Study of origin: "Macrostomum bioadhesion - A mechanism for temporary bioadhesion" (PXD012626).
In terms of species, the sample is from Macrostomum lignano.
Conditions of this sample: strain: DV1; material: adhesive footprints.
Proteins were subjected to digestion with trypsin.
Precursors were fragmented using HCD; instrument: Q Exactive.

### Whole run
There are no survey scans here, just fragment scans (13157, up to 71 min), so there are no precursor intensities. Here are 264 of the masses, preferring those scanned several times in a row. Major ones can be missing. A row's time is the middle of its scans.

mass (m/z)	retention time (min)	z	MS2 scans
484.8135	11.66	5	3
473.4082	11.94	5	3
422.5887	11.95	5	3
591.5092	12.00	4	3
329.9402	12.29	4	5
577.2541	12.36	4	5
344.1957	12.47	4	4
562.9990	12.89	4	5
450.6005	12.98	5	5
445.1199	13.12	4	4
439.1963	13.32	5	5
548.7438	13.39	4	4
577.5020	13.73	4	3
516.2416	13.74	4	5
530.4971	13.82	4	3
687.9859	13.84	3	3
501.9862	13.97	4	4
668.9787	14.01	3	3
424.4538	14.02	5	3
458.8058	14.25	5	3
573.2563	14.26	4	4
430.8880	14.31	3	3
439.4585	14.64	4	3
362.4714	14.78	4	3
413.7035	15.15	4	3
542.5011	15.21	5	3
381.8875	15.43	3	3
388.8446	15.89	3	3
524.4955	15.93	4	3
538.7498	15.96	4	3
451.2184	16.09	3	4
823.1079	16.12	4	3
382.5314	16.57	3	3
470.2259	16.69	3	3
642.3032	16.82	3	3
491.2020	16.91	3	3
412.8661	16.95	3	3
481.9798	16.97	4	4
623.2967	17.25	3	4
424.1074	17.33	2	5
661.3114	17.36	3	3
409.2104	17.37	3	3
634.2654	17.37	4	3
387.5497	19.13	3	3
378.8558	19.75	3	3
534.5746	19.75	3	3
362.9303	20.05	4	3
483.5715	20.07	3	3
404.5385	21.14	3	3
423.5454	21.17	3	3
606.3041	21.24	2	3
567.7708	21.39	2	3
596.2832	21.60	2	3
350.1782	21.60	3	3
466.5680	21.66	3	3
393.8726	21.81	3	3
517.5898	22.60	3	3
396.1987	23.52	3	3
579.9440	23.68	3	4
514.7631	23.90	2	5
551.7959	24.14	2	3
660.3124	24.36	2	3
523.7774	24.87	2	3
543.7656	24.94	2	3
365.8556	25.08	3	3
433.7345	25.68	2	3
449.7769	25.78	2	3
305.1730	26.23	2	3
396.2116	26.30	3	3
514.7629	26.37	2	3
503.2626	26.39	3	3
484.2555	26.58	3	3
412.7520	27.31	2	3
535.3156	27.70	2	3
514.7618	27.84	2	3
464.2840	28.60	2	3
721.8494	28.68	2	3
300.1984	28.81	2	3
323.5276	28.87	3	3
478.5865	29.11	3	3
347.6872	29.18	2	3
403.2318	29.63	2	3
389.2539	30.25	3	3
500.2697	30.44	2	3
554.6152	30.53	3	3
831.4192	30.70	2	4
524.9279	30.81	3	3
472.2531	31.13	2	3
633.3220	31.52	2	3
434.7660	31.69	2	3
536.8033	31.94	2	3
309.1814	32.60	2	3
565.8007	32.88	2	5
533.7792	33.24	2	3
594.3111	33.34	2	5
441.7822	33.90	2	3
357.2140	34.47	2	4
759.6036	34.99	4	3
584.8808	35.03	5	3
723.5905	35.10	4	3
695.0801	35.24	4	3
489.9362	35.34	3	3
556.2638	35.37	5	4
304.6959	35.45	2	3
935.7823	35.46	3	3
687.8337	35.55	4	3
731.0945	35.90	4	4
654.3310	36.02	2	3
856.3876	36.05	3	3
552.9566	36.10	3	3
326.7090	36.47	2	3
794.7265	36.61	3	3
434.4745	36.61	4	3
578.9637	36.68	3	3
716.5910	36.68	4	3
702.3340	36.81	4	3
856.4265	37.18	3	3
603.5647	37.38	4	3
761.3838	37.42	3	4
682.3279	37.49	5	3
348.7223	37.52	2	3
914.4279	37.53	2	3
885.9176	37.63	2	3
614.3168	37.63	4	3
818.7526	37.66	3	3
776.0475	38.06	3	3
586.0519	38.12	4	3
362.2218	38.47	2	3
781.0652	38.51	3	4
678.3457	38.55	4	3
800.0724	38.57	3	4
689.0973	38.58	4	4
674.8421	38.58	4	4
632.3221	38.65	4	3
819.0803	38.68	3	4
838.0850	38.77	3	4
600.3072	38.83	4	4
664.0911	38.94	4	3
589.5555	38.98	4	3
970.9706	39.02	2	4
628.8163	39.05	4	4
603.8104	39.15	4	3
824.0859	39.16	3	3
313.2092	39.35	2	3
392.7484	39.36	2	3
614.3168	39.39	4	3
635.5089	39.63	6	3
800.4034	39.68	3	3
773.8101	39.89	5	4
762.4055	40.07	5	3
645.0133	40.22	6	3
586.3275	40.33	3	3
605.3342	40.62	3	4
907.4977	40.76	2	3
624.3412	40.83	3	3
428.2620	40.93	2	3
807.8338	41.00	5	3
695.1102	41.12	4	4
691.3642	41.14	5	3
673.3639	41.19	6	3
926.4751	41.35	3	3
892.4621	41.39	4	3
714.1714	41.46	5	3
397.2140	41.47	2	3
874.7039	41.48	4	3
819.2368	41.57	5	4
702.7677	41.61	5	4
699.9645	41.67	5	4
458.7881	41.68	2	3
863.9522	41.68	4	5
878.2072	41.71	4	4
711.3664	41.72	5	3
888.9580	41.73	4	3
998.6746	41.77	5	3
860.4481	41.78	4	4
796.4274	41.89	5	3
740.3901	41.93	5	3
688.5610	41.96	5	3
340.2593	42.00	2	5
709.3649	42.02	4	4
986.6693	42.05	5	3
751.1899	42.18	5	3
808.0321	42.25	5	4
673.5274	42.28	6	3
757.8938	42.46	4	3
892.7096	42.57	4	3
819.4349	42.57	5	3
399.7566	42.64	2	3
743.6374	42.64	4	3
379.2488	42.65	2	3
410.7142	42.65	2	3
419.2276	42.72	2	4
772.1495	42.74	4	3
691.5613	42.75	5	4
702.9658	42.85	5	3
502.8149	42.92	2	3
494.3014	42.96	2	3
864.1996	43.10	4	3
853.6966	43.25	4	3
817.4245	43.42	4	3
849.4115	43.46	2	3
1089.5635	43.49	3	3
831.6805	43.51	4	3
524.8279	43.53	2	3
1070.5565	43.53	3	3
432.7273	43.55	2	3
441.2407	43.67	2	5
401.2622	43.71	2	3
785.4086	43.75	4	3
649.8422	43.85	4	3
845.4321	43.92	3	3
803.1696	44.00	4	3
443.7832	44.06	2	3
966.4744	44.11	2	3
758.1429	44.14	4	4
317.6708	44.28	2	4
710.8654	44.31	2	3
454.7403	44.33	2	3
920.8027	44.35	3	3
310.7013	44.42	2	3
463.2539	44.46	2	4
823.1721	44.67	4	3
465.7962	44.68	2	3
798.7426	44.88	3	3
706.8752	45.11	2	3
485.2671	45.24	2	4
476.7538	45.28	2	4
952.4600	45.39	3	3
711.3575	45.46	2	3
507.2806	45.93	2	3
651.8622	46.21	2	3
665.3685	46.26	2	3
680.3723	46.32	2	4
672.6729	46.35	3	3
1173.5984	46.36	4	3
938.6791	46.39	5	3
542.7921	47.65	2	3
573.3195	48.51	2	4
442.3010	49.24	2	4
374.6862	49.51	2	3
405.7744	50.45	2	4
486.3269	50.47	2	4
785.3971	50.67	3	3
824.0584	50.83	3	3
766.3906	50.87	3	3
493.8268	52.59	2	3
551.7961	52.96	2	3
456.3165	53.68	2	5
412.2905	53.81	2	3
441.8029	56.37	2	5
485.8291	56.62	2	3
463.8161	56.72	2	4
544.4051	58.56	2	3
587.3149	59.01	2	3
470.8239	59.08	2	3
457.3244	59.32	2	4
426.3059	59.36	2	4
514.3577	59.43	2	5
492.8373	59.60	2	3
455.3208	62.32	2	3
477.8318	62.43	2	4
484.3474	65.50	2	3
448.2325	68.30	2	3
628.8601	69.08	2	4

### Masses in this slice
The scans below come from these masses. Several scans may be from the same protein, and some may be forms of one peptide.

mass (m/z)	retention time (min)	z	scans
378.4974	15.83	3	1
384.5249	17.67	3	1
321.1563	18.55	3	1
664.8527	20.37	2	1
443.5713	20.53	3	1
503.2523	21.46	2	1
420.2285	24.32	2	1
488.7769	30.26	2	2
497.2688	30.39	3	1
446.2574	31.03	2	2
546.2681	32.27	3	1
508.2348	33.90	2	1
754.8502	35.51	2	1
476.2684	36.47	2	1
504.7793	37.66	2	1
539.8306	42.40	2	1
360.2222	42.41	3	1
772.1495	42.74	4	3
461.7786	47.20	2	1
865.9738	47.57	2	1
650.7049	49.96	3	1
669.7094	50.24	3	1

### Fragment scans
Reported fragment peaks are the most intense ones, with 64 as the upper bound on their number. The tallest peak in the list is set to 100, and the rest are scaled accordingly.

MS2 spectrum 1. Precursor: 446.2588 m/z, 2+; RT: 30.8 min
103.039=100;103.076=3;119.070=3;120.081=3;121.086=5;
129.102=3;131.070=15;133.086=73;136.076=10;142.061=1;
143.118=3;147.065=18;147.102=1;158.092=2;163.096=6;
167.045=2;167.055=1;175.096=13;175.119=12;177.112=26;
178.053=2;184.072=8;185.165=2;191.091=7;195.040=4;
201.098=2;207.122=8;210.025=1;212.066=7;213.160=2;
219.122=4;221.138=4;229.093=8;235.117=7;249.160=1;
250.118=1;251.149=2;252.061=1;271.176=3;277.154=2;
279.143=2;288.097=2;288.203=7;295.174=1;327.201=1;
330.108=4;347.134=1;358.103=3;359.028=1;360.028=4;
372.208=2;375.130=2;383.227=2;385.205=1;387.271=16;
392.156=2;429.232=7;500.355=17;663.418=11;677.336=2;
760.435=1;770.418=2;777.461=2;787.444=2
Peptide call: NNYLVIR (90%)
Protein: VWFA domain-containing protein (BOX15_Mlig022224g1, A0A267GJ37)
Marked peaks: 136.076: imm(Y), 158.092: y1-NH3, 175.119: y1, 201.098: a2, 212.066: b2-NH3, 229.093: b2, 271.176: y2-NH3, 288.203: y2, 375.130: b3-NH3, 387.271: y3, 392.156: b3, 500.355: y4, 663.418: y5, 760.435: y6-NH3, 777.461: y6

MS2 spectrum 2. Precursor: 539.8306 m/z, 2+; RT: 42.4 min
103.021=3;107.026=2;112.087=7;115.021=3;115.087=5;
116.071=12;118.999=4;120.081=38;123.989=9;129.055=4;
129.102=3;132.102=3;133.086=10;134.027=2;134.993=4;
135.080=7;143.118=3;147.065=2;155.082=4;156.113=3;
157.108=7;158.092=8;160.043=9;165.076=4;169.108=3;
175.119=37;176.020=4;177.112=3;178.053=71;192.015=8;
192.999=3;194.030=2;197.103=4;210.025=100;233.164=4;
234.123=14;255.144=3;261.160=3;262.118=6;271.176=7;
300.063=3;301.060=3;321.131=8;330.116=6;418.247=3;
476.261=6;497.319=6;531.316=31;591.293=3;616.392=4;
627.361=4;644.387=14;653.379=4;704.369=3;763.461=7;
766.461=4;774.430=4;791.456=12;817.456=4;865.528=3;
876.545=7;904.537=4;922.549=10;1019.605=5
Peptide call: RGVLAFFLR (99%)
Protein: VWFA domain-containing protein (BOX15_Mlig022224g1, A0A267GJ37)
Marked peaks: 112.087: imm(R-NH3), 120.081: imm(F), 157.108: y1-H2O, 158.092: y1-NH3, 175.119: y1, 197.103: b2-NH3, 271.176: y2-NH3, 418.247: y3-NH3, 497.319: b5, 531.316: p-NH3^2+, 616.392: a6, 627.361: b6-NH3, 644.387: b6, 653.379: y5, 763.461: a7, 766.461: y6, 774.430: b7-NH3, 791.456: b7, 865.528: y7, 876.545: a8, 904.537: b8, 922.549: y8

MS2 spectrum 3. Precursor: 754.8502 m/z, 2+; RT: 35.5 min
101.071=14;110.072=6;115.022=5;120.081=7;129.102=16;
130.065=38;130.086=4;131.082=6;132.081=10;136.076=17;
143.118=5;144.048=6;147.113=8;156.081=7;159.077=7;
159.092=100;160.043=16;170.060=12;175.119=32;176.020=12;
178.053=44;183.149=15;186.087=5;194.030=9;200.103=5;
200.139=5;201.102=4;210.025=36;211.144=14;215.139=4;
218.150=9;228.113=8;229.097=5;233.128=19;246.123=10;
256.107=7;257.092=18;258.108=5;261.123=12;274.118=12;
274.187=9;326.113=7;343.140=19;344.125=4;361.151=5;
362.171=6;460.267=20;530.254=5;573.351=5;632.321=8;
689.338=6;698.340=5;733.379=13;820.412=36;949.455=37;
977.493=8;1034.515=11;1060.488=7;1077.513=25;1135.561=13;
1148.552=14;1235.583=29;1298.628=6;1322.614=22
Peptide call: WSSAQESC[Carbamidomethyl]IWVR (99%)
Protein: VWFA domain-containing protein (BOX15_Mlig022224g1, A0A267GJ37)
Marked peaks: 101.071: imm(Q), 131.082: SA-CO internal, 159.077: SA internal, 159.092: imm(W), 175.119: y1, 200.103: AQ internal, 246.123: a2, 256.107: b2-H2O, 258.108: QE internal, 274.118: b2, 274.187: y2, 343.140: b3-H2O, 361.151: b3, 460.267: y3, 530.254: y8-H2O^2+, 573.351: y4, 733.379: y5, 820.412: y6, 949.455: y7, 1060.488: y8-NH3, 1077.513: y8, 1148.552: y9, 1235.583: y10, 1322.614: y11

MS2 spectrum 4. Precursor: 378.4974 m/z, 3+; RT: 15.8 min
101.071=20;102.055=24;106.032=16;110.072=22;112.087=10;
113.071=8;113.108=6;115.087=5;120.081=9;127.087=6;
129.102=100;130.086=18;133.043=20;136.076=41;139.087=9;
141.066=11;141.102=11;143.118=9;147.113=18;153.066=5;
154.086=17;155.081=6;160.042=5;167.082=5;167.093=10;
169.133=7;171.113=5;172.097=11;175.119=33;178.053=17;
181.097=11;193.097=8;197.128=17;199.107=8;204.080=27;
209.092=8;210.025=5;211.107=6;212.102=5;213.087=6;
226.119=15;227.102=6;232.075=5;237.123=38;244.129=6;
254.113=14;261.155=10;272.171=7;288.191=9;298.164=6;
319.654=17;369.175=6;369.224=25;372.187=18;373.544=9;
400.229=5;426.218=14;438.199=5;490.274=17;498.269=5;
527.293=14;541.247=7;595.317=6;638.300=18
Peptide call: TYC[Carbamidomethyl]APDGH[Carbamidomethyl]R (65%) or none of these (35%)
Protein: VWFA domain-containing protein (BOX15_Mlig022224g1, A0A267GJ37), if the peptide is right
Marked peaks: 110.072: imm(H), 112.087: imm(R-NH3), 133.043: imm(C(cam)), 136.076: imm(Y), 175.119: y1, 237.123: a2, 319.654: y5^2+, 426.218: y3, 541.247: y4, 638.300: y5

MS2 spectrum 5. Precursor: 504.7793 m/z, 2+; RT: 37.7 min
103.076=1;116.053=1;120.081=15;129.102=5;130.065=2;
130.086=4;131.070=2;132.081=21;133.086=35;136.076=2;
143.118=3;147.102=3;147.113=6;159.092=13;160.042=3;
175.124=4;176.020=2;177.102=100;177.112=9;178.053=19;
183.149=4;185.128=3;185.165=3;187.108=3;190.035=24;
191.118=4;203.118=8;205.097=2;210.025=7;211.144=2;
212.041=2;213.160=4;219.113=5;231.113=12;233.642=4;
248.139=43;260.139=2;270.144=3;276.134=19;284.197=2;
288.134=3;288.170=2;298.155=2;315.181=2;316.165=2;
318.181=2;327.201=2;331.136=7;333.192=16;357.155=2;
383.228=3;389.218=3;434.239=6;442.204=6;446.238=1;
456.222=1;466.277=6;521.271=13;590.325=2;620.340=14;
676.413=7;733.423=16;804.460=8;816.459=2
Peptide call: [Carbamidomethyl]-FAIVSTWK (90%)
Protein: VWFA domain-containing protein (BOX15_Mlig022224g1, A0A267GJ37)
Marked peaks: 120.081: imm(F), 129.102: y1-H2O, 130.086: y1-NH3, 147.113: y1, 159.092: imm(W), 177.102: a1, 185.128: AI internal, 185.165: IV-CO internal, 187.108: VS internal, 205.097: b1, 213.160: IV internal, 248.139: a2, 260.139: TW-CO internal, 276.134: b2, 284.197: AIV internal, 288.134: TW internal, 315.181: y2-H2O, 316.165: y2-NH3, 333.192: y2, 389.218: b3, 434.239: y3, 521.271: y4, 620.340: y5, 733.423: y6, 804.460: y7

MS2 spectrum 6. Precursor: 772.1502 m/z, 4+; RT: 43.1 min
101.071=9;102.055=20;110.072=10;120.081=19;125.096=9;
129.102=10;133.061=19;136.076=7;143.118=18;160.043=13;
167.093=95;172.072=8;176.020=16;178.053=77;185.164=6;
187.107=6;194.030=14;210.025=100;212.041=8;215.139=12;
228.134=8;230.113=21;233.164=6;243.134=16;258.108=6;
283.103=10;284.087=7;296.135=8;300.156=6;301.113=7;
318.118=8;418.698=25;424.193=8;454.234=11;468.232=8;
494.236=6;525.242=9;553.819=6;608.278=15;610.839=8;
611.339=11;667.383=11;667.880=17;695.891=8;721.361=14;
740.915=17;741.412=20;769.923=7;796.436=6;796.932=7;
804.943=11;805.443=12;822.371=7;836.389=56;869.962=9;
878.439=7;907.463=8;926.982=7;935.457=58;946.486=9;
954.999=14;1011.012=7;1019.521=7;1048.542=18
Peptide call: unknown

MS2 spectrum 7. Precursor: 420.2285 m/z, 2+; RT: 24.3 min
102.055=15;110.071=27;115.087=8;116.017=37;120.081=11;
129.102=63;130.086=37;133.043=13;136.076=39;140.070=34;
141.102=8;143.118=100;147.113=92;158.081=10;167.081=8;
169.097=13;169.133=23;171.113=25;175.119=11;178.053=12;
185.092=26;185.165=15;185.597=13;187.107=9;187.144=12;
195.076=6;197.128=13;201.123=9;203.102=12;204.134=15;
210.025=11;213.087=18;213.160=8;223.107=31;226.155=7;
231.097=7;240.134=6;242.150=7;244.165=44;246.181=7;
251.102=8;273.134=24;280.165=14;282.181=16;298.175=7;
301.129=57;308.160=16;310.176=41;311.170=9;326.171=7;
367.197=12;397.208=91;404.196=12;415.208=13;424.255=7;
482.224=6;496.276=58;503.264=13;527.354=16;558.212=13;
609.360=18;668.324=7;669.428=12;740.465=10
Peptide call: ETIVSYK (95%)
Protein: VWFA domain-containing protein (BOX15_Mlig022224g1, A0A267GJ37)
Marked peaks: 102.055: a1, 129.102: y1-H2O, 130.086: y1-NH3, 136.076: imm(Y), 147.113: y1, 203.102: a2, 213.087: b2-H2O, 231.097: b2, 310.176: y2, 326.171: b3-H2O, 397.208: y3, 496.276: y4, 609.360: y5

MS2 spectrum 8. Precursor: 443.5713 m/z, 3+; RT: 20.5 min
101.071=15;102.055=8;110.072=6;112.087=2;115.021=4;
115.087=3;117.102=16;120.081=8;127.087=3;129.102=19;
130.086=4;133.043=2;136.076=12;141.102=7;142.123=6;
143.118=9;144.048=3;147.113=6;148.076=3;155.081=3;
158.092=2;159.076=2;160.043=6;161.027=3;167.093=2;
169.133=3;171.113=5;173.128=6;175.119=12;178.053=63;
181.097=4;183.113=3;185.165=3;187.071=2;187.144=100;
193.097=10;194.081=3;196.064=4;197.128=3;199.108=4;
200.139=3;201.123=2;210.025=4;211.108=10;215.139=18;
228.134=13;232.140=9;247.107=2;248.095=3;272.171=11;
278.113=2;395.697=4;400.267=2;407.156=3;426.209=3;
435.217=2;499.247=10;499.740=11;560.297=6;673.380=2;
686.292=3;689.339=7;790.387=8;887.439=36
Peptide call: TIVQPTEC[Carbamidomethyl]KPR (99%)
Protein: VWFA domain-containing protein (BOX15_Mlig022224g1, A0A267GJ37)
Marked peaks: 101.071: imm(Q), 102.055: imm(E), 112.087: imm(R-NH3), 133.043: imm(C(cam)), 158.092: y1-NH3, 171.113: PT-CO internal, 175.119: y1, 181.097: PT-H2O internal, 187.144: a2, 197.128: b2-H2O, 199.108: PT internal, 200.139: VQ-CO internal, 215.139: b2, 228.134: VQ internal, 272.171: y2, 395.697: y6^2+, 400.267: y3, 435.217: y7-H2O^2+, 499.247: y8-H2O^2+, 499.740: y8-NH3^2+, 560.297: y4, 689.339: y5, 790.387: y6, 887.439: y7

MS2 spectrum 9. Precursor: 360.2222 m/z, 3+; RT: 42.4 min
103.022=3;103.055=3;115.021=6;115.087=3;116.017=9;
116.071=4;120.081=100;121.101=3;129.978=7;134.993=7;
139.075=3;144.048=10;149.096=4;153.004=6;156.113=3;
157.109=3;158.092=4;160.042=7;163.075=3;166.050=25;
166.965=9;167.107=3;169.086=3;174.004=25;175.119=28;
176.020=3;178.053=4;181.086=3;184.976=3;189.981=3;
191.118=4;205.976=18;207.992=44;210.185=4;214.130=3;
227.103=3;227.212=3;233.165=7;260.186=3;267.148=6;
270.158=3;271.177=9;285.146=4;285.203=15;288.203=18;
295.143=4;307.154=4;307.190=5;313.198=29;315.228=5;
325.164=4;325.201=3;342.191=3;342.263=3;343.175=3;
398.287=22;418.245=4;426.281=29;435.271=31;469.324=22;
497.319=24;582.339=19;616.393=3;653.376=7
The same neutral mass as scan 2, at another charge and at about the same time. Recurring here: that scan's b5, y1 and y5.
Peptide call: RGVLAFFLR (99%)
Protein: VWFA domain-containing protein (BOX15_Mlig022224g1, A0A267GJ37)
Marked peaks: 120.081: imm(F), 157.109: y1-H2O, 158.092: y1-NH3, 175.119: y1, 214.130: b2, 267.148: FF-CO internal, 271.177: y2-NH3, 285.203: a3, 288.203: y2, 295.143: FF internal, 313.198: b3, 398.287: a4, 418.245: y3-NH3, 426.281: b4, 435.271: y3, 469.324: a5, 497.319: b5, 582.339: y4, 653.376: y5

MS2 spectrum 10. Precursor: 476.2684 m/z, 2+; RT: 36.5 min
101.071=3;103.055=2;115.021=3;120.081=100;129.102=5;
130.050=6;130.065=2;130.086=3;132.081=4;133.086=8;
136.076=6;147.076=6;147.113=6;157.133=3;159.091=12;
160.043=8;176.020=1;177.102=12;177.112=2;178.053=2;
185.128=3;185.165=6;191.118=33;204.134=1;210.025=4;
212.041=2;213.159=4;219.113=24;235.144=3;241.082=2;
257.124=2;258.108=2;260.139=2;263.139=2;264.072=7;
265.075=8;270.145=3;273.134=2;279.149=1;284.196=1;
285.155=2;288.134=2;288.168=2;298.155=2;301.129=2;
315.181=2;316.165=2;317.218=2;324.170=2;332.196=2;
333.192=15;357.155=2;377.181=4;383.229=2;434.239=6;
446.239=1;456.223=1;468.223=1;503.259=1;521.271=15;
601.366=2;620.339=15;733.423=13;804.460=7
Against scan 5, the neutral mass is about 57.02 Da lighter. The peaks in common include that scan's y1, y2, y3, y4, y5, y6 and y7. Moved by the same mass: scan 5's b2 to 219.113, b3 to 332.196.
Peptide call: FAIVSTWK (99%)
Protein: VWFA domain-containing protein (BOX15_Mlig022224g1, A0A267GJ37)
Marked peaks: 120.081: imm(F), 129.102: y1-H2O, 130.086: y1-NH3, 147.113: y1, 157.133: AI-CO internal, 159.091: imm(W), 185.128: AI internal, 185.165: IV-CO internal, 191.118: a2, 213.159: IV internal, 219.113: b2, 260.139: TW-CO internal, 284.196: AIV internal, 288.134: TW internal, 315.181: y2-H2O, 316.165: y2-NH3, 332.196: b3, 333.192: y2, 434.239: y3, 503.259: y4-H2O, 521.271: y4, 620.339: y5, 733.423: y6, 804.460: y7

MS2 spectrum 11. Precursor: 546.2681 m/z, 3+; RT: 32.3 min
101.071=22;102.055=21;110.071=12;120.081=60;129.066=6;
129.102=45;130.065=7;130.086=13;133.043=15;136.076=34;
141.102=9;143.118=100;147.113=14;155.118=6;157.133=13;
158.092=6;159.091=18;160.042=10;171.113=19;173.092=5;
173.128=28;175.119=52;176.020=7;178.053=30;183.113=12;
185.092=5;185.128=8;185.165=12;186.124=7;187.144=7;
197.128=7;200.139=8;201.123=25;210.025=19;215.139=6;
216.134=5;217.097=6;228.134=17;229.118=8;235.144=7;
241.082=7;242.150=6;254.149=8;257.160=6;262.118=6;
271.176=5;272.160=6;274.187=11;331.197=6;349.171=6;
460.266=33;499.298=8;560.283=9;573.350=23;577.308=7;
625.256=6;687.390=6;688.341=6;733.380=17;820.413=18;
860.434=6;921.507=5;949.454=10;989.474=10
Compared with scan 3, the neutral mass is about 128.10 Da heavier. The peaks in common include that scan's y1, y2, y3, y4, y5, y6 and y7.
Peptide call: KWSSAQESC[Carbamidomethyl]IWVR (99%)
Protein: VWFA domain-containing protein (BOX15_Mlig022224g1, A0A267GJ37)
Marked peaks: 101.071: imm(Q), 102.055: imm(E), 133.043: imm(C(cam)), 158.092: b2^2+, 159.091: imm(W), 175.119: y1, 257.160: y2-NH3, 274.187: y2, 460.266: y3, 560.283: b5, 573.350: y4, 688.341: b6, 733.380: y5, 820.413: y6, 949.454: y7

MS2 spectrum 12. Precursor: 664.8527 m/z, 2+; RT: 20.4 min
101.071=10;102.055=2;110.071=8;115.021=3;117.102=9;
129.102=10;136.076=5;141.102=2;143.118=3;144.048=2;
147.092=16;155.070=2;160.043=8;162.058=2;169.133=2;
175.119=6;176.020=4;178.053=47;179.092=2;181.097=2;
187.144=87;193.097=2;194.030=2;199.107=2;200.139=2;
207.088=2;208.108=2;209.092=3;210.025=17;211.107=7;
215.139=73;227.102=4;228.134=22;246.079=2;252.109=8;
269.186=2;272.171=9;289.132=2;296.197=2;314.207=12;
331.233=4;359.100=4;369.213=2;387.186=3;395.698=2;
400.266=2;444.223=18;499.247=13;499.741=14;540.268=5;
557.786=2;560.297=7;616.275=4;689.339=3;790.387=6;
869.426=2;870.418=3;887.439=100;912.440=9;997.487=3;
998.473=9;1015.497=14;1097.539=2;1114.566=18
Same neutral mass as scan 8, in a different charge state and at about the same time. The peaks in common include that scan's y1, y2, y3, y4, y5, y6, y6^2+ and y7.
Peptide call: TIVQPTEC[Carbamidomethyl]KPR (99%)
Protein: VWFA domain-containing protein (BOX15_Mlig022224g1, A0A267GJ37)
Marked peaks: 101.071: imm(Q), 102.055: imm(E), 175.119: y1, 181.097: PT-H2O internal, 187.144: a2, 199.107: PT internal, 200.139: VQ-CO internal, 215.139: b2, 228.134: VQ internal, 272.171: y2, 289.132: C[Carbamidomethyl]K internal, 296.197: b3-H2O, 314.207: b3, 387.186: y6-NH3^2+, 395.698: y6^2+, 400.266: y3, 444.223: y7^2+, 499.247: y8-H2O^2+, 499.741: y8-NH3^2+, 557.786: y9^2+, 560.297: y4, 616.275: PTEC[Carbamidomethyl]K internal, 689.339: y5, 790.387: y6, 869.426: y7-H2O, 870.418: y7-NH3, 887.439: y7, 997.487: y8-H2O, 998.473: y8-NH3, 1015.497: y8, 1097.539: y9-NH3, 1114.566: y9

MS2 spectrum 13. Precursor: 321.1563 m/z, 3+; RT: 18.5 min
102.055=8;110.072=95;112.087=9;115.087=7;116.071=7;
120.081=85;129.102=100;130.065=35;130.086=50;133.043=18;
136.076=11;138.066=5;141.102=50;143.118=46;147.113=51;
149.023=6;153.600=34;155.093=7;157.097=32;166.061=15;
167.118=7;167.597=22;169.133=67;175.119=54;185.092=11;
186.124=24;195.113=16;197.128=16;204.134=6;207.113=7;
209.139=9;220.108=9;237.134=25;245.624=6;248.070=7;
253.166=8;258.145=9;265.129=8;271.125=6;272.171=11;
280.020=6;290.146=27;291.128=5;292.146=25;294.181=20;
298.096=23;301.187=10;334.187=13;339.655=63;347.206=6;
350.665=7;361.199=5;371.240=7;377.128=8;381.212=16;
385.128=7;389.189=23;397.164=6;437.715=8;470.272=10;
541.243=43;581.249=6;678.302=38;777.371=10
Peptide call: SPVHC[Carbamidomethyl]SFK (99%)
Protein: VWFA domain-containing protein (BOX15_Mlig022224g1, A0A267GJ37)
Marked peaks: 110.072: imm(H), 120.081: imm(F), 129.102: y1-H2O, 130.086: y1-NH3, 133.043: imm(C(cam)), 147.113: y1, 157.097: a2, 169.133: PV-CO internal, 185.092: b2, 197.128: PV internal, 209.139: VH-CO internal, 237.134: VH internal, 248.070: C[Carbamidomethyl]S internal, 271.125: y4^2+, 291.128: b5^2+, 292.146: y7^3+, 294.181: y2, 298.096: HC[Carbamidomethyl] internal, 334.187: PVH internal, 339.655: y5^2+, 381.212: y3, 385.128: HC[Carbamidomethyl]S internal, 389.189: y6^2+, 397.164: VHC[Carbamidomethyl] internal, 437.715: y7^2+, 541.243: y4, 581.249: b5, 678.302: y5, 777.371: y6

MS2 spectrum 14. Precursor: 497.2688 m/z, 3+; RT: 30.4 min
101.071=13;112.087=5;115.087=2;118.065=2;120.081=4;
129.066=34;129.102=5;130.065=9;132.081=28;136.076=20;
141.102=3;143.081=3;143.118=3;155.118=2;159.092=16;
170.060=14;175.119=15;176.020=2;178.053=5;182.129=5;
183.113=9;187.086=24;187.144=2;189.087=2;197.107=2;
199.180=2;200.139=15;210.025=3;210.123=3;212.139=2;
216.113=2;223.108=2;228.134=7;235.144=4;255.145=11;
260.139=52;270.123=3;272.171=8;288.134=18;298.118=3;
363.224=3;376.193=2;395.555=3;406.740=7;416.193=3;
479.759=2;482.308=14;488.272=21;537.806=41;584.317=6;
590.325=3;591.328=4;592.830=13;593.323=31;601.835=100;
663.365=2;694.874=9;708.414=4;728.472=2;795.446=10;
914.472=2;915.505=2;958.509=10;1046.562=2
Peptide call: TWQVYSSRPIPR (99%)
Protein: VWFA domain-containing protein (BOX15_Mlig022224g1, A0A267GJ37)
Marked peaks: 101.071: imm(Q), 112.087: imm(R-NH3), 136.076: imm(Y), 159.092: imm(W), 175.119: y1, 200.139: QV-CO internal, 228.134: QV internal, 255.145: y2-NH3, 260.139: a2, 270.123: b2-H2O, 272.171: y2, 288.134: b2, 363.224: y6^2+, 406.740: y7^2+, 416.193: b3, 479.759: y8-NH3^2+, 482.308: y4, 488.272: y8^2+, 537.806: y9^2+, 592.830: y10-H2O^2+, 593.323: y10-NH3^2+, 601.835: y10^2+, 694.874: y11^2+, 708.414: y6-NH3, 795.446: y7-NH3, 958.509: y8-NH3

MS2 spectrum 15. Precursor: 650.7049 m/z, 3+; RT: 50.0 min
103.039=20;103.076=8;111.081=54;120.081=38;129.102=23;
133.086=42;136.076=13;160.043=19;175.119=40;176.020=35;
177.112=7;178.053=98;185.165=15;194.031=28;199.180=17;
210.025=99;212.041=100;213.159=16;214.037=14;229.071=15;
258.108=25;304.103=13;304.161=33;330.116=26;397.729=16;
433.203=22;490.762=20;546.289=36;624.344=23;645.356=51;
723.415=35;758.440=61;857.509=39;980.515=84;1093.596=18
Peptide call: LRAPDAVAADIVLVLEER (99%)
Protein: VWFD domain-containing protein (BOX15_Mlig016013g5, A0A267E9Q3)
Marked peaks: 175.119: y1, 258.108: AAD internal, 304.161: y2, 397.729: b8^2+, 433.203: y3, 490.762: b10^2+, 546.289: y4, 624.344: b6, 645.356: y5, 723.415: b7, 758.440: y6, 857.509: y7, 980.515: b10, 1093.596: b11

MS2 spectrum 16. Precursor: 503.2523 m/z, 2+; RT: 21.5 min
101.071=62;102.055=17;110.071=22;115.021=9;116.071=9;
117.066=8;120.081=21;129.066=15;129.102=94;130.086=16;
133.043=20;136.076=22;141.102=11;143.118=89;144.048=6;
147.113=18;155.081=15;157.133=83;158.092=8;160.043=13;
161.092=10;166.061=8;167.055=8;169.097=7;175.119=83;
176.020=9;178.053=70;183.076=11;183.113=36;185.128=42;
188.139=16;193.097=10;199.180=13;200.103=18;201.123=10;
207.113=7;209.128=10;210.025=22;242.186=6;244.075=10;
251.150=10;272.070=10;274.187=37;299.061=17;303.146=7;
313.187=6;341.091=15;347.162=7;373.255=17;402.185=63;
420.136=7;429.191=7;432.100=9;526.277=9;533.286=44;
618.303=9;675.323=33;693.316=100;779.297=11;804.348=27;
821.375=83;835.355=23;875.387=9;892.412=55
Peptide call: LAQC[Carbamidomethyl]C[Carbamidomethyl]VVR (99%)
Protein: VWFA domain-containing protein (BOX15_Mlig022224g1, A0A267GJ37)
Marked peaks: 101.071: imm(Q), 133.043: imm(C(cam)), 157.133: a2, 158.092: y1-NH3, 175.119: y1, 185.128: b2, 274.187: y2, 313.187: b3, 347.162: y5^2+, 373.255: y3, 420.136: C[Carbamidomethyl]C[Carbamidomethyl]V internal, 533.286: y4, 693.316: y5, 804.348: y6-NH3, 821.375: y6, 875.387: y7-NH3, 892.412: y7

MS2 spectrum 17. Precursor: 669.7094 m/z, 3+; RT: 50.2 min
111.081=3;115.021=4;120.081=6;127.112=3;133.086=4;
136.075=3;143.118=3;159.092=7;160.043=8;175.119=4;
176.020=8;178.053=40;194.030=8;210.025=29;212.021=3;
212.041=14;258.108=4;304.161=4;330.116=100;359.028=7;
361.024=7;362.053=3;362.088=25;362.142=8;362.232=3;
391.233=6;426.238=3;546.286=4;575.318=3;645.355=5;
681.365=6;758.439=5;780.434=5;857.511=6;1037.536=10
Against scan 15, this peptide measures about 57.01 Da heavier. Recurring here: that scan's y1, y2, y4, y5, y6 and y7. Moved by the same mass, divided by the ion's charge: scan 15's b6 to 681.365, b7 to 780.434, b8^2+ to 426.238, b10 to 1037.536.
Peptide call: [Carbamidomethyl]-LRAPDAVAADIVLVLEER (60%) or none of these (40%)
Protein: VWFD domain-containing protein (BOX15_Mlig016013g5, A0A267E9Q3), if the peptide is right
Marked peaks: 143.118: a1, 175.119: y1, 304.161: y2, 426.238: b8^2+, 546.286: y4, 645.355: y5, 681.365: b6, 758.439: y6, 780.434: b7, 857.511: y7, 1037.536: b10

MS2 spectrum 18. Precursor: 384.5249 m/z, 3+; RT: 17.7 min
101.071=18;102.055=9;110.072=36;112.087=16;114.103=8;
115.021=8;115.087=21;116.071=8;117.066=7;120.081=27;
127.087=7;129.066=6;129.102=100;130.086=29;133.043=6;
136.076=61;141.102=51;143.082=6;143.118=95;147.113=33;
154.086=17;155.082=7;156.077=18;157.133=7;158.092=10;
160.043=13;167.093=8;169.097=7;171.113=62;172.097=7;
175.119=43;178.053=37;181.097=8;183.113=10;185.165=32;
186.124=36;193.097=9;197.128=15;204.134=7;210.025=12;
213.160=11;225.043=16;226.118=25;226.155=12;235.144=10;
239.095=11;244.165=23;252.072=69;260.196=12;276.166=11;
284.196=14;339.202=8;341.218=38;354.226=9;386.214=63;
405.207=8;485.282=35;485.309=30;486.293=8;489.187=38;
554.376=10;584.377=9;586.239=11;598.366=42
Peptide call: [Carbamidomethyl]-RC[Carbamidomethyl]DPPQPPK (55%) or RC[Carbamidomethyl]D[Carbamidomethyl]PPQPPK (15%) or none of these (30%)
Protein: VWFA domain-containing protein (BOX15_Mlig022224g1, A0A267GJ37), if the peptide is right
Marked peaks, assuming the first: 101.071: imm(Q), 112.087: imm(R-NH3), 129.102: y1-H2O, 130.086: y1-NH3, 133.043: imm(C(cam)), 147.113: y1, 171.113: y3^2+, 226.155: y2-H2O, 235.144: y4^2+, 244.165: y2, 341.218: y3, 489.187: b3, 586.239: b4

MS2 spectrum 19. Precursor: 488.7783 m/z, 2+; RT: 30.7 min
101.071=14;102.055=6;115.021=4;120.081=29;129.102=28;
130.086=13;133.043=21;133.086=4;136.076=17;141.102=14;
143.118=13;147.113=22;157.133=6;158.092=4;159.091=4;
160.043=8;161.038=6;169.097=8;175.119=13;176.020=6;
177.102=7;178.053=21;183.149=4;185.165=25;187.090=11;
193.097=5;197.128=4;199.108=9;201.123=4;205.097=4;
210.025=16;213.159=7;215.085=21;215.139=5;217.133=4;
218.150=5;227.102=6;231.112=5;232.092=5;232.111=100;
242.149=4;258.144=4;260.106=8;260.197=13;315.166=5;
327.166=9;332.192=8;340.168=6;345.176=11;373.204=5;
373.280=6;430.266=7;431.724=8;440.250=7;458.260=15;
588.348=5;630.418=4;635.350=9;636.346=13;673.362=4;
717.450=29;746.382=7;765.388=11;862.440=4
Peptide call: C[Carbamidomethyl]VSGSLLIK (99%)
Protein: VWFA domain-containing protein (BOX15_Mlig022224g1, A0A267GJ37)
Marked peaks: 129.102: y1-H2O, 130.086: y1-NH3, 133.043: a1, 147.113: y1, 232.092: SGS internal, 232.111: a2, 258.144: GSL internal, 260.106: b2, 260.197: y2, 345.176: SGSL internal, 373.280: y3, 630.418: y6, 717.450: y7

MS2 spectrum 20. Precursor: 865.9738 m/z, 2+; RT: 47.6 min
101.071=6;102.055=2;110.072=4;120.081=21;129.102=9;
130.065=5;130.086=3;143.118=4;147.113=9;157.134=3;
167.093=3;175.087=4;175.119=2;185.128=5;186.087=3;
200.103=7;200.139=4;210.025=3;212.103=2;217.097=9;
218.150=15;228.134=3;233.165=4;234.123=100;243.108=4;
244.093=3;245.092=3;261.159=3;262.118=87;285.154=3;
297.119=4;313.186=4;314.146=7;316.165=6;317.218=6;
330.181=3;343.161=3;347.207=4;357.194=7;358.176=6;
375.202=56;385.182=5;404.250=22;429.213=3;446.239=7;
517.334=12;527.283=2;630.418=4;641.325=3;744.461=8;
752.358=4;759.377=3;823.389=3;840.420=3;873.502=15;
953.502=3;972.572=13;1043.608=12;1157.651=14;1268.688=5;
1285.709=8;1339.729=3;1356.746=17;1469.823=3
Peptide call: NFIAQNAVENILSVAK (99%)
Protein: Enkurin domain-containing protein (A0A1I8IGU2)
Marked peaks: 101.071: imm(Q), 102.055: imm(E), 120.081: imm(F), 129.102: y1-H2O, 130.086: y1-NH3, 147.113: y1, 157.134: IA-CO internal, 185.128: IA internal, 186.087: NA internal, 200.103: AQ internal, 200.139: y2-H2O, 218.150: y2, 228.134: NI internal, 233.165: FI-CO internal, 234.123: a2, 243.108: QN internal, 244.093: EN internal, 245.092: b2-NH3, 261.159: FI internal, 262.118: b2, 285.154: NAV internal, 313.186: IAQ internal, 314.146: AQN internal, 317.218: y3, 343.161: VEN internal, 347.207: a3, 357.194: b3-H2O, 358.176: b3-NH3, 375.202: b3, 385.182: AQNA internal, 404.250: y4, 429.213: b4-NH3, 446.239: b4, 517.334: y5, 630.418: y6, 744.461: y7, 759.377: b7, 873.502: y8, 972.572: y9, 1043.608: y10, 1157.651: y11, 1268.688: y12-NH3, 1285.709: y12, 1339.729: y13-NH3, 1356.746: y13, 1469.823: y14

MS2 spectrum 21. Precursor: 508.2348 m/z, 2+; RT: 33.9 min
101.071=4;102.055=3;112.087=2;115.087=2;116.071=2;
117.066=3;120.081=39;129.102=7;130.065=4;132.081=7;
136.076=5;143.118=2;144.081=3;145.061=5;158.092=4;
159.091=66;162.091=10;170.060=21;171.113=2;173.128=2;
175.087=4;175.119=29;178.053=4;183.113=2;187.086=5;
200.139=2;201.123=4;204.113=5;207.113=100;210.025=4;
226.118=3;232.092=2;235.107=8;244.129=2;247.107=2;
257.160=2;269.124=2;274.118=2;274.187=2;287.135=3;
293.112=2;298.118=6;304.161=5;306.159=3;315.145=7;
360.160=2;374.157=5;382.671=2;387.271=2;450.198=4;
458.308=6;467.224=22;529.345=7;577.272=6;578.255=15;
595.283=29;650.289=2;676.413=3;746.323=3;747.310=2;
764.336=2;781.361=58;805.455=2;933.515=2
Peptide call: SFWQYER (99%)
Protein: VWFA domain-containing protein (BOX15_Mlig022224g1, A0A267GJ37)
Marked peaks: 101.071: imm(Q), 102.055: imm(E), 112.087: imm(R-NH3), 120.081: imm(F), 136.076: imm(Y), 158.092: y1-NH3, 159.091: imm(W), 175.119: y1, 207.113: a2, 235.107: b2, 287.135: y2-NH3, 293.112: YE internal, 304.161: y2, 315.145: WQ internal, 382.671: y5-NH3^2+, 450.198: y3-NH3, 467.224: y3, 577.272: y4-H2O, 578.255: y4-NH3, 595.283: y4, 764.336: y5-NH3, 781.361: y5

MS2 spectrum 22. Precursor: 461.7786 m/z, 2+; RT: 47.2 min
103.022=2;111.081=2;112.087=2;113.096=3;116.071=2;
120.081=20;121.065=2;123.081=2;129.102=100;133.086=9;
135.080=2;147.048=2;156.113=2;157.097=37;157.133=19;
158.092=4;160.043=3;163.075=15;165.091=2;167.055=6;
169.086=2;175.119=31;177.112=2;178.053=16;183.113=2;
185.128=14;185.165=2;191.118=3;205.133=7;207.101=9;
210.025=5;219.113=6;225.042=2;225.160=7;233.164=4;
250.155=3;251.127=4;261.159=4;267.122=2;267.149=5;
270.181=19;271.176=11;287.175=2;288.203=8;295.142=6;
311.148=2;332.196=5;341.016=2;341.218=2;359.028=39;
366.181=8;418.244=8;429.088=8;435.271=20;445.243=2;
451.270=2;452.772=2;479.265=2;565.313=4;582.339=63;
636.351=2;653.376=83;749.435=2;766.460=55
Relative to scan 9, this peptide measures about 156.10 Da lighter. Shared peaks include that scan's y1, y2, y3, y4 and y5. Moved by the same mass: that scan's b3 to 157.097 (b2 here), b4 to 270.181 (b3 here), b5 to 341.218 (b4 here).
Peptide call: GVLAFFLR (99%)
Protein: VWFA domain-containing protein (BOX15_Mlig022224g1, A0A267GJ37)
Marked peaks: 112.087: imm(R-NH3), 120.081: imm(F), 129.102: a2, 157.097: b2, 157.133: LA-CO internal, 158.092: y1-NH3, 175.119: y1, 185.128: LA internal, 191.118: AF-CO internal, 219.113: AF internal, 233.164: FL-CO internal, 261.159: FL internal, 267.149: FF-CO internal, 270.181: b3, 271.176: y2-NH3, 288.203: y2, 295.142: FF internal, 332.196: LAF internal, 341.218: b4, 366.181: AFF internal, 418.244: y3-NH3, 435.271: y3, 452.772: p-H2O^2+, 479.265: LAFF internal, 565.313: y4-NH3, 582.339: y4, 636.351: y5-NH3, 653.376: y5, 749.435: y6-NH3, 766.460: y6

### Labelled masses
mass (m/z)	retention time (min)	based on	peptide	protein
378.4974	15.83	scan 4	TYC[Carbamidomethyl]APDGH[Carbamidomethyl]R (uncertain)	VWFA domain-containing protein (A0A267GJ37), if the peptide is right
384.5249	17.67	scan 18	[Carbamidomethyl]-RC[Carbamidomethyl]DPPQPPK (uncertain)	VWFA domain-containing protein (A0A267GJ37), if the peptide is right
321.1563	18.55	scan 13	SPVHC[Carbamidomethyl]SFK	VWFA domain-containing protein (A0A267GJ37)
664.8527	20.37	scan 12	TIVQPTEC[Carbamidomethyl]KPR	VWFA domain-containing protein (A0A267GJ37)
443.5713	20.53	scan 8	TIVQPTEC[Carbamidomethyl]KPR	VWFA domain-containing protein (A0A267GJ37)
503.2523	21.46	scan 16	LAQC[Carbamidomethyl]C[Carbamidomethyl]VVR	VWFA domain-containing protein (A0A267GJ37)
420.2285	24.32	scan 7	ETIVSYK	VWFA domain-containing protein (A0A267GJ37)
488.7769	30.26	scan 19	C[Carbamidomethyl]VSGSLLIK	VWFA domain-containing protein (A0A267GJ37)
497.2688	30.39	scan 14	TWQVYSSRPIPR	VWFA domain-containing protein (A0A267GJ37)
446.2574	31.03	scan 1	NNYLVIR	VWFA domain-containing protein (A0A267GJ37)
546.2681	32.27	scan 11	KWSSAQESC[Carbamidomethyl]IWVR	VWFA domain-containing protein (A0A267GJ37)
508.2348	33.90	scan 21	SFWQYER	VWFA domain-containing protein (A0A267GJ37)
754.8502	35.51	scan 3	WSSAQESC[Carbamidomethyl]IWVR	VWFA domain-containing protein (A0A267GJ37)
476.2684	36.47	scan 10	FAIVSTWK	VWFA domain-containing protein (A0A267GJ37)
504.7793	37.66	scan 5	[Carbamidomethyl]-FAIVSTWK	VWFA domain-containing protein (A0A267GJ37)
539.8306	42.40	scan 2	RGVLAFFLR	VWFA domain-containing protein (A0A267GJ37)
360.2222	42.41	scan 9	RGVLAFFLR	VWFA domain-containing protein (A0A267GJ37)
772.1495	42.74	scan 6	unlabelled	-
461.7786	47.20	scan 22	GVLAFFLR	VWFA domain-containing protein (A0A267GJ37)
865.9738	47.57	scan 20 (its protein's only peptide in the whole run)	NFIAQNAVENILSVAK	Enkurin domain-containing protein (A0A1I8IGU2) (rests on one peptide)
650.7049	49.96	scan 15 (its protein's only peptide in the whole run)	LRAPDAVAADIVLVLEER	VWFD domain-containing protein (A0A267E9Q3) (rests on one peptide)
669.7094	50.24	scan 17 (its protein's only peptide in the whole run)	[Carbamidomethyl]-LRAPDAVAADIVLVLEER (uncertain)	VWFD domain-containing protein (A0A267E9Q3), if the peptide is right (rests on one peptide)

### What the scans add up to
- Scans 1, 2, 3, 5, 7, 8, 9, 10, 11, 12, 13, 14, 16, 19, 21 and 22: 13 peptides of VWFA domain-containing protein (BOX15_Mlig022224g1, A0A267GJ37). These scans cover residues 1344-1354, 1372-1378, 1659-1667, 1682-1689, 1761-1767, 1890-1898, 2038-2045, 2048-2060, 2065-2072, 2183-2194 and 2230-2236 of its 4112 residues. Scans 4 and 18 may belong here too.